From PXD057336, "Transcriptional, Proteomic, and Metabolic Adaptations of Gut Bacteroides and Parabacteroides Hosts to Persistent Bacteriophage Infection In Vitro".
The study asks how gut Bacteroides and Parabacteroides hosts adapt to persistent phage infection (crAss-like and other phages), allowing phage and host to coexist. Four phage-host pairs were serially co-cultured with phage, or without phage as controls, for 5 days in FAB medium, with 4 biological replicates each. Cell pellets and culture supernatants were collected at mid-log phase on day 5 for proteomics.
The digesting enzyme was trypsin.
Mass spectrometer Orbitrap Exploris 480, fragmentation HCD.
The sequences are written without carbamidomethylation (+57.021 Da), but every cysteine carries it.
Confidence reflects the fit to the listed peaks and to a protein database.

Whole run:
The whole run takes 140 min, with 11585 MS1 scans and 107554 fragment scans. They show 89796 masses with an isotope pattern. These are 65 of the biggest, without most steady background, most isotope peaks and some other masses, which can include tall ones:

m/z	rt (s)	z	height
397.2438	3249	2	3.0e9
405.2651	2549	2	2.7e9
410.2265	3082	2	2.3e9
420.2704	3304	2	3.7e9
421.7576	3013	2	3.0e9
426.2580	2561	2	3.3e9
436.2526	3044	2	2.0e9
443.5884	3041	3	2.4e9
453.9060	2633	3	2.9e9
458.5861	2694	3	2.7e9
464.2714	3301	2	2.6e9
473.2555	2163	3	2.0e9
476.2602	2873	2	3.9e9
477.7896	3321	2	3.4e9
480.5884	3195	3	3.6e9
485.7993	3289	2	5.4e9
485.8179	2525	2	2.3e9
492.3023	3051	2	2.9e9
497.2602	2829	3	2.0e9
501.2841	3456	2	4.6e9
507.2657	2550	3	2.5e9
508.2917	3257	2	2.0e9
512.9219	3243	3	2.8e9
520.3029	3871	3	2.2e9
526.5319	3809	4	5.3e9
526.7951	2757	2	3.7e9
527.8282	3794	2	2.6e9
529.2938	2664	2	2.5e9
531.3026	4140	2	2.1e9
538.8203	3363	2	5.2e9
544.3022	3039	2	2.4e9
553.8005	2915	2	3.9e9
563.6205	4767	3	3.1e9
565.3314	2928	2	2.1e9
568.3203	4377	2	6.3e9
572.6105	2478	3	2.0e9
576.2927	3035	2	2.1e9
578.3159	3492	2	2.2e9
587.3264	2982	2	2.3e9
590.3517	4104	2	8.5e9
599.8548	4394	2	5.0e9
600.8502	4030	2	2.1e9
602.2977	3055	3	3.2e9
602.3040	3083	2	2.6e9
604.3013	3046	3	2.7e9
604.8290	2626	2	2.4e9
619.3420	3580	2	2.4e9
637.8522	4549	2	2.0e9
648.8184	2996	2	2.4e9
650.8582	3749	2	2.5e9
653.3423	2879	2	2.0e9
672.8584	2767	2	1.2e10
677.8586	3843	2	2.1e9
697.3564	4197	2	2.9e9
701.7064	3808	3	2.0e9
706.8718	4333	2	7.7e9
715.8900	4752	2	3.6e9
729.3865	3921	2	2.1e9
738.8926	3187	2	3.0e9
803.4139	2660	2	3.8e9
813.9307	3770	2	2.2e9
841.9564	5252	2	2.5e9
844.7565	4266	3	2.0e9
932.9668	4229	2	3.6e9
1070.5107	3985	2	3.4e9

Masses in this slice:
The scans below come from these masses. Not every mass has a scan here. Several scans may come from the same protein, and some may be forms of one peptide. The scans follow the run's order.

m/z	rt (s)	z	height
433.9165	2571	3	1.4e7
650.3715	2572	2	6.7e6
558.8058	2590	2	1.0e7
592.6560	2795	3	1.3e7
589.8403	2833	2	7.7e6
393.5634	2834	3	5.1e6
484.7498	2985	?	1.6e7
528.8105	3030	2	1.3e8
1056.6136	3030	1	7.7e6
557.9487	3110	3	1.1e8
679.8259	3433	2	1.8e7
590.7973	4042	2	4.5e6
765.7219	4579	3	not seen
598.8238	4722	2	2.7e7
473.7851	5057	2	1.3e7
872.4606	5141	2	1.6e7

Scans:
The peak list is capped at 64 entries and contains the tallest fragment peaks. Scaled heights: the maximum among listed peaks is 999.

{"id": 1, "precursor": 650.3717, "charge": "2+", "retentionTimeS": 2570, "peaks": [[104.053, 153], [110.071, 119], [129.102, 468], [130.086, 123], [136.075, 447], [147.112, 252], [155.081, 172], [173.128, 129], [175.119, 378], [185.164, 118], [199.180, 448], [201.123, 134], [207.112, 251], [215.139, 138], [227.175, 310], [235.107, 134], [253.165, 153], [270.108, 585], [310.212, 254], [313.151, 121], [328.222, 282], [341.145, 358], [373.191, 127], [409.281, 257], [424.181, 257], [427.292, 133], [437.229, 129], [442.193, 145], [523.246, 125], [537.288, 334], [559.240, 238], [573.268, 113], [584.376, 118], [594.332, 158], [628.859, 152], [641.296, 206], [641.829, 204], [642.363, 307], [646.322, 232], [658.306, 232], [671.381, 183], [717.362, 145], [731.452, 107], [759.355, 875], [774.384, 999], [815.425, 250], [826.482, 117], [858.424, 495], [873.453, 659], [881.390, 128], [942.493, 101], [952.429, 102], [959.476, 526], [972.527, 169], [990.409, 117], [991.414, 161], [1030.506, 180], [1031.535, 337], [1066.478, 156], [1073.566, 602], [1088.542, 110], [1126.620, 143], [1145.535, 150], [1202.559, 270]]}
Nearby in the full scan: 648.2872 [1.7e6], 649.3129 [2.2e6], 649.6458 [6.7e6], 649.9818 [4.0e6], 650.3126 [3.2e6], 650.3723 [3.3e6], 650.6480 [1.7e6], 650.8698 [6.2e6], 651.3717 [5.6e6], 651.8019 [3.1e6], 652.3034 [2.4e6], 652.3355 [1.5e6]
Fragment ions: y_1+ +K (147.112) | y_6+ (646.322) | y_7+ +A (717.362) | y_8+ +G (774.384) | y_9+ +V (873.453) | y_9++ (437.229) | y_10+ +V (972.527) | y_11+ +T (1073.566) | y_11++ (537.288) | b_2+ +II (227.175) | b_3+ +T (328.222) | b_4+ +V (427.292) | y_1-H2O+ (129.102) | y_1-NH3+ (130.086) | b_3-H2O+ (310.212) | b_4-H2O+ (409.281) | a_2+ (199.180)
Sequences that fit: {"IITVVGAGGNRDK": "99%"}
Source protein: UDP-N-acetylmuramoyl-L-alanyl-D-glutamate--2,6-diaminopimelate ligase (murE, A0A3E4KQ47, Bacteroides intestinalis)

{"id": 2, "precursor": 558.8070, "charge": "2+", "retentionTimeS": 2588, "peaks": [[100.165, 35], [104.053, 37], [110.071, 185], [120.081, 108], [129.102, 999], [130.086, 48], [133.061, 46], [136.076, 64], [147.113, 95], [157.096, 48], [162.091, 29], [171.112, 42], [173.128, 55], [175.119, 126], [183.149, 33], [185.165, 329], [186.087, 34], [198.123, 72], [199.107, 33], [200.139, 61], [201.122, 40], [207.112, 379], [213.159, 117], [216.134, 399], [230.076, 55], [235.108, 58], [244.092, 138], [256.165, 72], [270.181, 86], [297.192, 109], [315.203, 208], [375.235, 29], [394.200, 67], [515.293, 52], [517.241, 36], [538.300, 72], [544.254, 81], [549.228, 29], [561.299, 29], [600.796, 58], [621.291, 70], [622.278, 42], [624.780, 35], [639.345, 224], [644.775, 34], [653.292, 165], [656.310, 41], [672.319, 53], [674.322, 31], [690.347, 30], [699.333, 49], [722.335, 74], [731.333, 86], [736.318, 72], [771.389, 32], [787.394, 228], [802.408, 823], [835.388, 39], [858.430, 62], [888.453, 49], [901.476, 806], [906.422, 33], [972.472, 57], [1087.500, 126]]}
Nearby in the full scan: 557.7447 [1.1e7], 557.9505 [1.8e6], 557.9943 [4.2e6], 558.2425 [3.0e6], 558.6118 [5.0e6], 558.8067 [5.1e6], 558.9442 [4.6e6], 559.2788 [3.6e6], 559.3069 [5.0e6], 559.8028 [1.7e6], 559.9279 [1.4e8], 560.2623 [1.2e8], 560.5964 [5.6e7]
Fragment ions: y_1+ +R (175.119) | y_3+ +SL (375.235) | y_4+ +Y (538.300) | y_5+ +T (639.345) | y_6+ +Y (802.408) | y_7+ +V (901.476) | y_8++ +K (515.293) | b_2+ +SK (216.134) | b_3+ +V (315.203) | b_2-H2O+ (198.123) | b_2-NH3+ (199.107) | b_3-H2O+ (297.192) | b_5-H2O+ (561.299) | immonium Y (136.076)
Sequences that fit: {"SKVYTYSLR": "99%"}
Source protein: UDP-N-acetylmuramoyl-L-alanyl-D-glutamate--2,6-diaminopimelate ligase (murE, A0A3E4KQ47, Bacteroides intestinalis)
Another precursor seems to contribute: VIGVGGGGGNAVNHM(+15.99)YR, charge 3, m/z 558.61; its peaks: b_2+ (213.159) | b_3+ (270.181) | y_4+ (622.278) | y_5+ (736.318) | y_6+ (835.388) | y_7+ (906.422)

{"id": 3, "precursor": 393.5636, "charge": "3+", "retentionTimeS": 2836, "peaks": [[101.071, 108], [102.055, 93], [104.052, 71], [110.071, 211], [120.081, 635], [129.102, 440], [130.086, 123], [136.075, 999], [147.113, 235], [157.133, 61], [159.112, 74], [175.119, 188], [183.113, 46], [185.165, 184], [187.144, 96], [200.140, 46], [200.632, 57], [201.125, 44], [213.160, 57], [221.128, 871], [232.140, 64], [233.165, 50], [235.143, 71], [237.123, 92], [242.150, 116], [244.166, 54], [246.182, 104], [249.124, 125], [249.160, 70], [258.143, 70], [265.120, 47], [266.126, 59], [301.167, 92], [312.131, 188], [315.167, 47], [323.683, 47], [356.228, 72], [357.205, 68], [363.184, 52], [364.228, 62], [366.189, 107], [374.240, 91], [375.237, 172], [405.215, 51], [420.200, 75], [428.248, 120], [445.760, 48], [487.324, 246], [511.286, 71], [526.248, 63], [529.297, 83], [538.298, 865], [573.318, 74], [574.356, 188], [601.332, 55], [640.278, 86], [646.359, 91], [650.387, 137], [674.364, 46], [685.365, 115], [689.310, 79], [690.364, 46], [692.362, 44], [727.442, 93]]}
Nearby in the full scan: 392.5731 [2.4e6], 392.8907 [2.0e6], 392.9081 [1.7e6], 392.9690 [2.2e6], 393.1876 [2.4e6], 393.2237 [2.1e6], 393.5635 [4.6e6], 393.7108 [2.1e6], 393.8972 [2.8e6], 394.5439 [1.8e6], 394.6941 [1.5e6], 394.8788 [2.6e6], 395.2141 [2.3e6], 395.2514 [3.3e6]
Fragment ions: y_1+ +K (147.113) | y_2+ +V (246.182) | y_3+ +Q (374.240) | y_4+ +I (487.324) | y_4++ (244.166) | y_5+ +Y (650.387) | b_2+ +KE (258.143) | b_3+ +G (315.167) | b_4+ +I (428.248) | b_5+ +T (529.297) | b_6+ +Y (692.362) | y_1-H2O+ (129.102) | y_1-NH3+ (130.086) | y_3-H2O+ (356.228) | b_5-H2O+ (511.286) | int(YIQ) (405.215) | immonium Q (101.071) | immonium E (102.055) | immonium Y (136.075)
Sequences that fit: {"KEGITYIQVK": "99%"}
Source protein: UDP-N-acetylmuramoyl-L-alanyl-D-glutamate--2,6-diaminopimelate ligase (murE, A0A3E4KQ47, Bacteroides intestinalis)

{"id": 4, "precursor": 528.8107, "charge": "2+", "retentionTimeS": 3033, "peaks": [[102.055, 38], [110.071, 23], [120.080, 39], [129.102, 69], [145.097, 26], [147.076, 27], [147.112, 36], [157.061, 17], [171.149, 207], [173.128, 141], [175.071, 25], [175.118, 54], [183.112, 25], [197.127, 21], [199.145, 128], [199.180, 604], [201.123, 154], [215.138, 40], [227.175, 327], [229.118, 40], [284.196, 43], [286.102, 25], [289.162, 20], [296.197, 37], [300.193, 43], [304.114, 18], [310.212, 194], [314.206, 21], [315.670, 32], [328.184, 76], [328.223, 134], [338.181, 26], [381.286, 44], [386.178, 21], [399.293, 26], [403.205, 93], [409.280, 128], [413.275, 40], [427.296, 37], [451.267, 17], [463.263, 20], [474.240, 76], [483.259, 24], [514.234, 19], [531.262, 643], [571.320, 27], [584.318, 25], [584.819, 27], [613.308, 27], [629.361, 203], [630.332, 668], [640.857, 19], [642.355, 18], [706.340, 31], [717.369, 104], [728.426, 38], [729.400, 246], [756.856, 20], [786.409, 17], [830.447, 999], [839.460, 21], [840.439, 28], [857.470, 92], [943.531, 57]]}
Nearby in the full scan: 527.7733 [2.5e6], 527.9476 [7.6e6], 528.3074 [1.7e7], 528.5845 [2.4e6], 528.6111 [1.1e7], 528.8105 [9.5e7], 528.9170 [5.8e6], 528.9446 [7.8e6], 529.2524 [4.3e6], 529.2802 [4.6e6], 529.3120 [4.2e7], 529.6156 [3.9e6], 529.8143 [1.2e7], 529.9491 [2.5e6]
Compared with scan 1, the neutral mass is about 243.12 Da lighter. The peaks in common include that scan's b_2+ and b_3+. Shifted by that mass, divided by the ion's charge: that scan's y_6+ to 403.205 (y_4+ here), y_7+ to 474.240 (y_5+ here), y_8+ to 531.262 (y_6+ here), y_9+ to 630.332 (y_7+ here), y_9++ to 315.670 (y_7++ here).
Fragment ions: y_1+ +R (175.118) | y_2+ +N (289.162) | y_4+ +GG (403.205) | y_5+ +A (474.240) | y_6+ +G (531.262) | y_7+ +V (630.332) | y_7++ (315.670) | y_8+ +V (729.400) | y_9+ +T (830.447) | y_10+ +I (943.531) | b_2+ +II (227.175) | b_3+ +T (328.223) | y_4-NH3+ (386.178) | y_6-NH3+ (514.234) | y_7-NH3+ (613.308) | y_10-H2O++ (463.263) | b_3-H2O+ (310.212) | b_4-H2O+ (409.280) | a_2+ (199.180) | int(TV-CO) (173.128) | int(TV-H2O) (183.112) | int(IT-H2O) (197.127) | int(TV) (201.123) | int(IT) (215.138) | int(ITV-H2O) (296.197) | int(TVV) (300.193) | int(ITV) (314.206) | int(ITVV) (413.275)
Sequences that fit: {"IITVVGAGGNR": "99%"}
Source protein: UDP-N-acetylmuramoyl-L-alanyl-D-glutamate--2,6-diaminopimelate ligase (murE, A0A3E4KQ47, Bacteroides intestinalis)
Another precursor seems to contribute: VVEVPASNLK, charge 2, m/z 528.31; its peaks: y_1+ (147.112) | b_2+ (199.145) | b_3+ (328.184) | y_6+ (629.361) | y_7+ (728.426) | y_8+ (857.470)

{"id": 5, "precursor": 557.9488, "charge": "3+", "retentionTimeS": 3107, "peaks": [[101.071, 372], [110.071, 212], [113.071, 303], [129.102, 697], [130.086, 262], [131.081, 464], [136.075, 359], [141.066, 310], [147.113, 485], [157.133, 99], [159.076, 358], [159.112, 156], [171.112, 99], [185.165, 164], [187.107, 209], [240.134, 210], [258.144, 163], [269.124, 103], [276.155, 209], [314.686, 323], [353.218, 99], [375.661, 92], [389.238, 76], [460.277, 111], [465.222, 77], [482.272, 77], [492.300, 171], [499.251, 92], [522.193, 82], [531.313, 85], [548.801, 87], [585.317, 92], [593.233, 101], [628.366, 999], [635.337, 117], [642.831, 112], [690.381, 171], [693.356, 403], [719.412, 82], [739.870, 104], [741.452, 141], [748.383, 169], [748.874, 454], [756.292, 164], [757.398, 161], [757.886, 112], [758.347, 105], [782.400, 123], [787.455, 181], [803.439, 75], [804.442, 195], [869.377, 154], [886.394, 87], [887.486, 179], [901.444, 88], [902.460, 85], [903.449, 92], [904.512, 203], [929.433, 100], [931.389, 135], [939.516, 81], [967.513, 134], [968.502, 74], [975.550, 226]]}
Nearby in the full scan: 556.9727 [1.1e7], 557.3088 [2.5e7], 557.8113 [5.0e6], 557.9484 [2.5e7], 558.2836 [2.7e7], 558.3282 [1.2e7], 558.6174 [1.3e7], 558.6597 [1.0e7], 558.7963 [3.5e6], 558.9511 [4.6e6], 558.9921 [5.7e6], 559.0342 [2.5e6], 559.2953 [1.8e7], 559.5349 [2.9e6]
Fragment ions: y_1+ +K (147.113) | y_2+ +E (276.155) | y_3+ +I (389.238) | y_4+ +A (460.277) | y_5+ +A (531.313) | y_6+ +P (628.366) | y_6++ (314.686) | y_7+ +I (741.452) | y_8+ +Y (904.512) | y_9+ +A (975.550) | y_11++ +GH (585.317) | y_12++ +D (642.831) | y_13++ +T (693.356) | b_2+ +GT (159.076) | b_9+ (931.389) | y_1-H2O+ (129.102) | y_1-NH3+ (130.086) | y_2-H2O+ (258.144) | y_8-NH3+ (887.486) | y_14-H2O++ (748.383) | y_14-NH3++ (748.874) | b_2-H2O+ (141.066) | b_3-H2O+ (269.124) | b_8-H2O++ (375.661) | a_2+ (131.081) | int(PAA) (240.134) | int(IPAA) (353.218) | immonium Q (101.071) | immonium H (110.071) | immonium Y (136.075)
Sequences that fit: {"GTQTDGHAYIPAAIEK": "99%"}
Source protein: UDP-N-acetylmuramoyl-L-alanyl-D-glutamate--2,6-diaminopimelate ligase (murE, A0A3E4KQ47, Bacteroides intestinalis)

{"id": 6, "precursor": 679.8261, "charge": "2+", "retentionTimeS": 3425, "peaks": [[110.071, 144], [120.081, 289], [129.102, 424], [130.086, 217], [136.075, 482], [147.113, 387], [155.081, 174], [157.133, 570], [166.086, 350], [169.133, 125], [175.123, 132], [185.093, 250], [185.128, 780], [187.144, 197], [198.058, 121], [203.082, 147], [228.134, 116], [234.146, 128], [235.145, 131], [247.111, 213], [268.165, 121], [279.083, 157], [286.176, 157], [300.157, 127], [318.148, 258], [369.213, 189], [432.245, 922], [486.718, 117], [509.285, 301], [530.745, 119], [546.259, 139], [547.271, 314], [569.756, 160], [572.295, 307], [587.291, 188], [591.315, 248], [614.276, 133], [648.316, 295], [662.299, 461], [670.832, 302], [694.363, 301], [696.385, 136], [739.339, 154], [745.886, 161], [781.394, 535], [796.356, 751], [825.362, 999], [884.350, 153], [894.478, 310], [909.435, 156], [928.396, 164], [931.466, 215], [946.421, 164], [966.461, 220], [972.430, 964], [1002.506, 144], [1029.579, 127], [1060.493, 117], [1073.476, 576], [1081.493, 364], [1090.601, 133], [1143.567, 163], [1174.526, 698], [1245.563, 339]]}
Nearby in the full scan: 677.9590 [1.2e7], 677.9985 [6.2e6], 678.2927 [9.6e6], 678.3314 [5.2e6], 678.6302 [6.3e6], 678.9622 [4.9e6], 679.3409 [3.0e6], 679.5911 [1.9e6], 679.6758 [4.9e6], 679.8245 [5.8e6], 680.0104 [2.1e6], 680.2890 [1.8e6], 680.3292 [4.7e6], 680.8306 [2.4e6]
Fragment ions: y_1+ +K (147.113) | y_2+ +S (234.146) | y_4+ +PT (432.245) | y_5+ +D (547.271) | y_6+ +D (662.299) | y_7+ +Y (825.362) | y_8+ +F (972.430) | y_8++ (486.718) | y_9+ +T (1073.476) | y_10+ +T (1174.526) | y_11+ +A (1245.563) | b_2+ +IA (185.128) | b_3+ +T (286.176) | y_1-H2O+ (129.102) | y_1-NH3+ (130.086) | y_11-H2O++ (614.276) | b_3-H2O+ (268.165) | b_4-H2O+ (369.213) | a_2+ (157.133) | immonium F (120.081) | immonium Y (136.075)
Sequences that fit: {"IATTFYDDPTSK": "99%"}
Source protein: UDP-N-acetylmuramoyl-L-alanyl-D-glutamate--2,6-diaminopimelate ligase (murE, A0A3E4KQ47, Bacteroides intestinalis)
Another precursor seems to contribute: VM(+15.99)AVEPTDSPVLSGGAPGAHK, charge 3, m/z 679.34; its peaks: b_2+ (247.111) | b_3+ (318.148) | y_5+ (509.285) | b_5+ (546.259) | y_8+ (694.363) | y_9+ (781.394) | y_10+ (894.478) | b_9+ (946.421) | y_12+ (1090.601)

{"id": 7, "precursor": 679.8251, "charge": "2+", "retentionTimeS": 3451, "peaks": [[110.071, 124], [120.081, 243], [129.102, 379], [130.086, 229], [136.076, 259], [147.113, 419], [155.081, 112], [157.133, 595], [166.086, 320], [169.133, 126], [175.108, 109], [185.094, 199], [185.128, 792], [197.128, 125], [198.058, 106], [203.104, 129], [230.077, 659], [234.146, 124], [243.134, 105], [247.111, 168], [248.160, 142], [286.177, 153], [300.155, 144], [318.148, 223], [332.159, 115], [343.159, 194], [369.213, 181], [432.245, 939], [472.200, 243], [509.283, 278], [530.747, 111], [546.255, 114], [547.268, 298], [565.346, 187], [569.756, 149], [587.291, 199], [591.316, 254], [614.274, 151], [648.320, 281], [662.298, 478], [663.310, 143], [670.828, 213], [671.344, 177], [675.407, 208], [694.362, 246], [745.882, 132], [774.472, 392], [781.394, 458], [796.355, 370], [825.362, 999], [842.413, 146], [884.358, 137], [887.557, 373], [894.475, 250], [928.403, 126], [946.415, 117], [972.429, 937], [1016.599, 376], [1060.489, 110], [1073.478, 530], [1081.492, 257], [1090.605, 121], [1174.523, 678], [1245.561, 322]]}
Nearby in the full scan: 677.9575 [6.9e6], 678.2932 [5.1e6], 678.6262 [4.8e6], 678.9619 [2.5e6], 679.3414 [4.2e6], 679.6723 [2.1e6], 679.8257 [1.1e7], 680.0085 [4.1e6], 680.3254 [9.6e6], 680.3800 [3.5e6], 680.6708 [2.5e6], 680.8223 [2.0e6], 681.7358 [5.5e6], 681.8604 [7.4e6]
The same precursor as scan 6 and at about the same time. The peaks in common include scan 6's y_4+, y_5+, y_6+, y_7+, y_8+, y_9+, y_10+ and y_11+.
Fragment ions: y_1+ +K (147.113) | y_2+ +S (234.146) | y_4+ +PT (432.245) | y_5+ +D (547.268) | y_6+ +D (662.298) | y_7+ +Y (825.362) | y_8+ +F (972.429) | y_9+ +T (1073.478) | y_10+ +T (1174.523) | y_11+ +A (1245.561) | b_2+ +IA (185.128) | b_3+ +T (286.177) | y_1-H2O+ (129.102) | y_1-NH3+ (130.086) | y_11-H2O++ (614.274) | b_4-H2O+ (369.213) | a_2+ (157.133) | precursor-H2O++ (670.828) | int(TT-CO) (175.108) | int(TT-H2O) (185.094) | int(TT) (203.104) | immonium F (120.081) | immonium Y (136.076)
Sequences that fit: {"IATTFYDDPTSK": "99%"}
Source protein: UDP-N-acetylmuramoyl-L-alanyl-D-glutamate--2,6-diaminopimelate ligase (murE, A0A3E4KQ47, Bacteroides intestinalis)
Another precursor seems to contribute: DNLEIVKEGITK, charge 2, m/z 679.88; its peaks: b_2+ (230.077) | y_2+ (248.160) | b_3+ (343.159) | b_4+ (472.200) | y_6+ (675.407) | y_7+ (774.472) | y_8+ (887.557) | y_9+ (1016.599)

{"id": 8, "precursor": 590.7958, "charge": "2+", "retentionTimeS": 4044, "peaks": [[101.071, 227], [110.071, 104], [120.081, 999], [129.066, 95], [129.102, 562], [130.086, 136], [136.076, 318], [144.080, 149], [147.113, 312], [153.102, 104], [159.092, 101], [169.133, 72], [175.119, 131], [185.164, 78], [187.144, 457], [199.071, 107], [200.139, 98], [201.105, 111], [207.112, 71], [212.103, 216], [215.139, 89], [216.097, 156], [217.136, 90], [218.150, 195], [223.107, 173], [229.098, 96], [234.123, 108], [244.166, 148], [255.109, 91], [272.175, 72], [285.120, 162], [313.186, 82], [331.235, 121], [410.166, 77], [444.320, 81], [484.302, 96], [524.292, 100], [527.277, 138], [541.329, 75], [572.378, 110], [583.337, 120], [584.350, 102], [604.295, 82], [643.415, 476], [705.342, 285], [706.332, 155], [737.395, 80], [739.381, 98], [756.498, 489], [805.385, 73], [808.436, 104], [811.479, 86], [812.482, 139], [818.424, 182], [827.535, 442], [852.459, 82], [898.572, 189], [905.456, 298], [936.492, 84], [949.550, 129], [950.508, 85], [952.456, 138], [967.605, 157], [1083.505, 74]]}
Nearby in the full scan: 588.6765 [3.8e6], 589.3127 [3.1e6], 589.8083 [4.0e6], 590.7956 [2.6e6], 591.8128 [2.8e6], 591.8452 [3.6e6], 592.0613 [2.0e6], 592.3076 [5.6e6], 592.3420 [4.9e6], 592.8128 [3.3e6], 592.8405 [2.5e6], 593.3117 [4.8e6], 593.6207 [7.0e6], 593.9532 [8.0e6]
Fragment ions: y_1+ +K (147.113) | y_5+ (604.295) | y_6+ +T (705.342) | y_7+ +L (818.424) | y_8+ +S (905.456) | b_2+ +GA (129.066) | y_1-H2O+ (129.102) | y_1-NH3+ (130.086) | a_2+ (101.071) | immonium F (120.081)
Sequences that fit: {"GAFSLTNLDDK": "99%"}
Source protein: UDP-N-acetylmuramoyl-L-alanyl-D-glutamate--2,6-diaminopimelate ligase (murE, A0A3E4KQ47, Bacteroides intestinalis)

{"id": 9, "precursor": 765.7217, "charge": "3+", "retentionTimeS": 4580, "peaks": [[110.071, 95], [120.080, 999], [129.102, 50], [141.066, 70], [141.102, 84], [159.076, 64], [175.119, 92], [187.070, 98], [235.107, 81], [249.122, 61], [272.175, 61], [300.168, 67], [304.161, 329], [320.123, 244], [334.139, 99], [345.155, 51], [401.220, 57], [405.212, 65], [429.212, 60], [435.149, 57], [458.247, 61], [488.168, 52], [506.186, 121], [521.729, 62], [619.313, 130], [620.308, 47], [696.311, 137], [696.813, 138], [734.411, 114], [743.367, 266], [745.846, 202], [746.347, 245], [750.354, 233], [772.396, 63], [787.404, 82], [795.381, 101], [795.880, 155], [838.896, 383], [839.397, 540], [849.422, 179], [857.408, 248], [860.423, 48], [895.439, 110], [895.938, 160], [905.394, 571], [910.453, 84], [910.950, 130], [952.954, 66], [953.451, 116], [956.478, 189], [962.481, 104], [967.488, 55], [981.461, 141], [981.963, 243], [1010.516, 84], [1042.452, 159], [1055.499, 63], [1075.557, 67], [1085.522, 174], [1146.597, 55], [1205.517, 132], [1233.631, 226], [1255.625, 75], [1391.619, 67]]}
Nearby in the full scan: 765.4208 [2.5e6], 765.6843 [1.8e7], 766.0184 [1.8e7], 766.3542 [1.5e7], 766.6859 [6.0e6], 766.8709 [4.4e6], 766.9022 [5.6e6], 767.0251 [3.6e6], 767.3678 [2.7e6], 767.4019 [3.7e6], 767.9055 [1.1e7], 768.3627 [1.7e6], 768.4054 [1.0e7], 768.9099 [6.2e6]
Fragment ions: y_1+ +R (175.119) | y_5+ (619.313) | y_6+ +M (750.354) | y_7+ +V (849.422) | y_16++ (910.453) | y_18++ +SL (1010.516) | b_4-H2O+ (345.155) | int(KNG) (300.168) | int(GLVM) (401.220) | immonium F (120.080) | y_16++ iso1 (910.950)
Sequences that fit: {"GAFSLTNLDDKNGLVMTQNTR": "90%"}
Source protein: UDP-N-acetylmuramoyl-L-alanyl-D-glutamate--2,6-diaminopimelate ligase (murE, A0A3E4KQ47, Bacteroides intestinalis)
Another precursor seems to contribute: ADFGDLSVVSVYHPSGTSGDER, charge 3, m/z 765.69; its peaks: b_2+ (187.070) | y_2+ (304.161) | b_3+ (334.139) | b_5+ (506.186) | y_9+ (905.394) | y_10+ (1042.452) | y_11+ (1205.517) | y_13+ (1391.619)

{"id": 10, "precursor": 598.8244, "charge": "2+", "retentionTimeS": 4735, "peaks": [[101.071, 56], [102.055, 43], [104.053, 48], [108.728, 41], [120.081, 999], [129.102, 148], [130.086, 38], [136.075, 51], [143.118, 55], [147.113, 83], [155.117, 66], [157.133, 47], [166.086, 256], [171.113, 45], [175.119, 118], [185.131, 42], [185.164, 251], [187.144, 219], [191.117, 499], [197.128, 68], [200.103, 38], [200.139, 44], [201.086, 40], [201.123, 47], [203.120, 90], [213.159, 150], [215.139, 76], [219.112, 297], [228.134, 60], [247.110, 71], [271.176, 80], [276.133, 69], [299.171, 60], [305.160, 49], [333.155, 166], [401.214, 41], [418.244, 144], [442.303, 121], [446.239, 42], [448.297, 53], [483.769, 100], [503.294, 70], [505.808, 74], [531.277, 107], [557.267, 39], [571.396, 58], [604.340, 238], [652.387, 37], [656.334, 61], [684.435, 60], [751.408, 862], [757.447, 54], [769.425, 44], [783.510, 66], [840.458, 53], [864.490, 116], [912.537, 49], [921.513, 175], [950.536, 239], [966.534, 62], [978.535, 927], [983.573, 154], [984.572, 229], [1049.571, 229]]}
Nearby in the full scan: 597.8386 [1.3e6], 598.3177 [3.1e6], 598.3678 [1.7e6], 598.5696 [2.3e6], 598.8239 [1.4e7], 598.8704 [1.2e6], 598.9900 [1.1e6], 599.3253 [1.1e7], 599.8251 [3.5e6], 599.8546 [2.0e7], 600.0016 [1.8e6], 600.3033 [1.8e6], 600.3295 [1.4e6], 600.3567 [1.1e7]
Fragment ions: y_1+ +R (175.119) | y_4+ +NLT (503.294) | y_5+ +T (604.340) | y_6+ +F (751.408) | y_7+ +I (864.490) | y_8+ +G (921.513) | y_9+ +G (978.535) | y_10+ +A (1049.571) | b_2+ +FA (219.112) | b_3+ +G (276.133) | b_4+ +G (333.155) | b_5+ +I (446.239) | a_2+ (191.117) | a_4+ (305.160) | a_5+ (418.244) | int(GI-CO) (143.118) | int(GI) (171.113) | int(LT-CO) (187.144) | int(LT-H2O) (197.128) | int(NL-CO) (200.139) | int(LT) (215.139) | int(NL) (228.134) | int(AGGI) (299.171) | immonium F (120.081)
Sequences that fit: {"FAGGIFTNLTR": "99%"}
Source protein: UDP-N-acetylmuramoyl-L-alanyl-D-glutamate--2,6-diaminopimelate ligase (murE, A0A3E4KQ47, Bacteroides intestinalis)

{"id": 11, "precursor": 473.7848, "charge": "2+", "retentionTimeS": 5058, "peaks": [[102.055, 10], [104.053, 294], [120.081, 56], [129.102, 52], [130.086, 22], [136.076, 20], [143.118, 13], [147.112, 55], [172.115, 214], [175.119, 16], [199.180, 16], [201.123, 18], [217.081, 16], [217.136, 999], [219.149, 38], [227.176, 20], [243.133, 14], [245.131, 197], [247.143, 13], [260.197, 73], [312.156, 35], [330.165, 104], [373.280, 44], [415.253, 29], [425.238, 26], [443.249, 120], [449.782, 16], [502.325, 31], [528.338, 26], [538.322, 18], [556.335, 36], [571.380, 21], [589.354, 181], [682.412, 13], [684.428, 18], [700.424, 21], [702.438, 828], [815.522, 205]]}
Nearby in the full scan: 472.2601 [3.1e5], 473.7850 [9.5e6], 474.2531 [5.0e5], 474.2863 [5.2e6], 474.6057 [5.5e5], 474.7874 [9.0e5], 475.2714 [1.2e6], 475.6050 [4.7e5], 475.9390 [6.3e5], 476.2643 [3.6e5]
Fragment ions: y_1+ +K (147.112) | y_2+ +L (260.197) | y_3+ +L (373.280) | y_4+ +E (502.325) | y_5+ +S (589.354) | y_6+ +L (702.438) | y_7+ +I (815.522) | b_2+ +MI (245.131) | y_1-H2O+ (129.102) | y_1-NH3+ (130.086) | y_6-H2O+ (684.428) | a_2+ (217.136) | int(IL-CO) (199.180) | int(LS) (201.123) | int(SE) (217.081) | int(IL) (227.176) | int(EL) (243.133) | int(LSE-H2O) (312.156) | int(LSE) (330.165) | int(ILSE) (443.249) | immonium E (102.055) | immonium M (104.053)
Sequences that fit: {"MILSELLK": "99%"}
Source protein: UDP-N-acetylmuramoyl-L-alanyl-D-glutamate--2,6-diaminopimelate ligase (murE, A0A3E4KQ47, Bacteroides intestinalis)

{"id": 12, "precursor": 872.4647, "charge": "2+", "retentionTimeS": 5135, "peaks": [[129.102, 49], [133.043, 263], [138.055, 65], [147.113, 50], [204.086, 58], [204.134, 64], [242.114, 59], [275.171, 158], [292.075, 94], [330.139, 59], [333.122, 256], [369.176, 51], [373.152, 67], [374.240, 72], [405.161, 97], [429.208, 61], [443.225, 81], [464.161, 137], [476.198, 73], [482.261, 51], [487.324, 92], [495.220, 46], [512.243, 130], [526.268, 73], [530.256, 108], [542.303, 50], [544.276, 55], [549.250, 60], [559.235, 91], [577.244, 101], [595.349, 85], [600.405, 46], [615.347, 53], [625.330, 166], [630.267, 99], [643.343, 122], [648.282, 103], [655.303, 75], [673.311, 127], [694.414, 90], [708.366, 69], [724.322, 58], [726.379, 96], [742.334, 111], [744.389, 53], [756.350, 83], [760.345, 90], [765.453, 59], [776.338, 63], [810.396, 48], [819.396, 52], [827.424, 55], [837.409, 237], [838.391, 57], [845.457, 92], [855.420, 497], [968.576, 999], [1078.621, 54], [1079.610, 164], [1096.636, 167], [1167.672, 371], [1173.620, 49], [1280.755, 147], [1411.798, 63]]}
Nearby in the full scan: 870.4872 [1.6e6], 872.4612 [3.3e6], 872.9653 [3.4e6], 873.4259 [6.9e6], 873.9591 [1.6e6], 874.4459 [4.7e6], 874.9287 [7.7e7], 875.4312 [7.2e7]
Fragment ions: y_1+ +K (147.113) | y_2+ +G (204.134) | y_3+ +A (275.171) | y_4+ +V (374.240) | y_5+ +L (487.324) | y_6+ +I (600.405) | y_10+ (968.576) | y_11+ +Q (1096.636) | y_12+ +A (1167.672) | y_13+ +L (1280.755) | y_14+ +M (1411.798) | b_3+ +TAC (333.122) | b_4+ +M (464.161) | b_5+ +L (577.244) | b_6+ +A (648.282) | b_7+ +Q (776.338) | y_1-H2O+ (129.102) | y_11-H2O+ (1078.621) | y_11-NH3+ (1079.610) | b_5-H2O+ (559.235) | b_6-H2O+ (630.267) | a_5+ (549.250) | int(CM) (292.075) | int(PGDV) (369.176) | int(CML) (405.161) | int(ACML) (476.198) | int(PGDVI) (482.261) | immonium C(cam) (133.043)
Sequences that fit: {"TACMLAQPGDVILVAGK": "90%"}
Source protein: UDP-N-acetylmuramoyl-L-alanyl-D-glutamate--2,6-diaminopimelate ligase (murE, A0A3E4KQ47, Bacteroides intestinalis)

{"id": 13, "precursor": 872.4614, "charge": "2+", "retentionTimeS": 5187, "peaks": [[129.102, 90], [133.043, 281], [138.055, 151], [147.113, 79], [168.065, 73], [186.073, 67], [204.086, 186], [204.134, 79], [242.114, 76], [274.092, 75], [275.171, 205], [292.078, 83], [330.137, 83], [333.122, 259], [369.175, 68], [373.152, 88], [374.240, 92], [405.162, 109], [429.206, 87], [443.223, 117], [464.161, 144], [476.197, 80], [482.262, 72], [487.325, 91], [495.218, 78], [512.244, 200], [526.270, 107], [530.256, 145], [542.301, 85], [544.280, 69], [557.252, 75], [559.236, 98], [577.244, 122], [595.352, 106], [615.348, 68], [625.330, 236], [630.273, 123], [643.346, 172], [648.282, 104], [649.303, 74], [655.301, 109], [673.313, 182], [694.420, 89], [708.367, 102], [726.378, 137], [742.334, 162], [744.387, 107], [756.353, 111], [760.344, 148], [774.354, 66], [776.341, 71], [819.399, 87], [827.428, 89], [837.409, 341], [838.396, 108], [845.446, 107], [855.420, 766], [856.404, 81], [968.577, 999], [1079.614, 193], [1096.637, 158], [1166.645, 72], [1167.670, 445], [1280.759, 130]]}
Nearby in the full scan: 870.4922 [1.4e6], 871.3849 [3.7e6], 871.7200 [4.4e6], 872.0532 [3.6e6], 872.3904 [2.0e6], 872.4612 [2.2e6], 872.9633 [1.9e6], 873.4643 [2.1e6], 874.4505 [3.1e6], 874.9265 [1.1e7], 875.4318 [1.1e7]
The same precursor as scan 12. The peaks in common include that scan's y_2+, y_3+, y_4+, y_5+, y_10+, y_11+, y_12+ and y_13+.
Fragment ions: y_1+ +K (147.113) | y_2+ +G (204.134) | y_3+ +A (275.171) | y_4+ +V (374.240) | y_5+ +L (487.325) | y_10+ (968.577) | y_11+ +Q (1096.637) | y_12+ +A (1167.670) | y_13+ +L (1280.759) | b_3+ +TAC (333.122) | b_4+ +M (464.161) | b_5+ +L (577.244) | b_6+ +A (648.282) | b_7+ +Q (776.341) | y_1-H2O+ (129.102) | y_11-NH3+ (1079.614) | b_5-H2O+ (559.236) | b_6-H2O+ (630.273) | int(PGDV) (369.175) | int(CML) (405.162) | int(ACML) (476.197) | int(PGDVI) (482.262) | immonium C(cam) (133.043)
Sequences that fit: {"TACMLAQPGDVILVAGK": "99%"}
Source protein: UDP-N-acetylmuramoyl-L-alanyl-D-glutamate--2,6-diaminopimelate ligase (murE, A0A3E4KQ47, Bacteroides intestinalis)

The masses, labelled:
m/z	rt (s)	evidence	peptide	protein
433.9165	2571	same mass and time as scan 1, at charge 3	IITVVGAGGNRDK	murE
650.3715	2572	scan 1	IITVVGAGGNRDK	murE
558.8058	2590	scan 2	SKVYTYSLR	murE
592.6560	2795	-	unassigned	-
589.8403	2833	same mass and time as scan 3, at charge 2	KEGITYIQVK	murE
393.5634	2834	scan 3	KEGITYIQVK	murE
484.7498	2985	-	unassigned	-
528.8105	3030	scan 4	IITVVGAGGNR	murE
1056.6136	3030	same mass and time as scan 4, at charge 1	IITVVGAGGNR	murE
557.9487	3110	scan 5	GTQTDGHAYIPAAIEK	murE
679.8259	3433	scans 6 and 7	IATTFYDDPTSK	murE
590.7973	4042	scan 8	GAFSLTNLDDK	murE
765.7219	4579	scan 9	GAFSLTNLDDKNGLVMTQNTR	murE
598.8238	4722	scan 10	FAGGIFTNLTR	murE
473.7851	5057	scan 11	MILSELLK	murE
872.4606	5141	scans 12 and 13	TACMLAQPGDVILVAGK	murE

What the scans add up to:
- Scans 1, 2, 3, 4, 5, 6, 7, 8, 9, 10, 11, 12 and 13: 11 peptides of UDP-N-acetylmuramoyl-L-alanyl-D-glutamate--2,6-diaminopimelate ligase (murE, A0A3E4KQ47, Bacteroides intestinalis). These scans cover residues 1-8, 44-59, 74-83, 92-103, 194-204, 230-259, 368-380 and 440-456 of its 482 residues.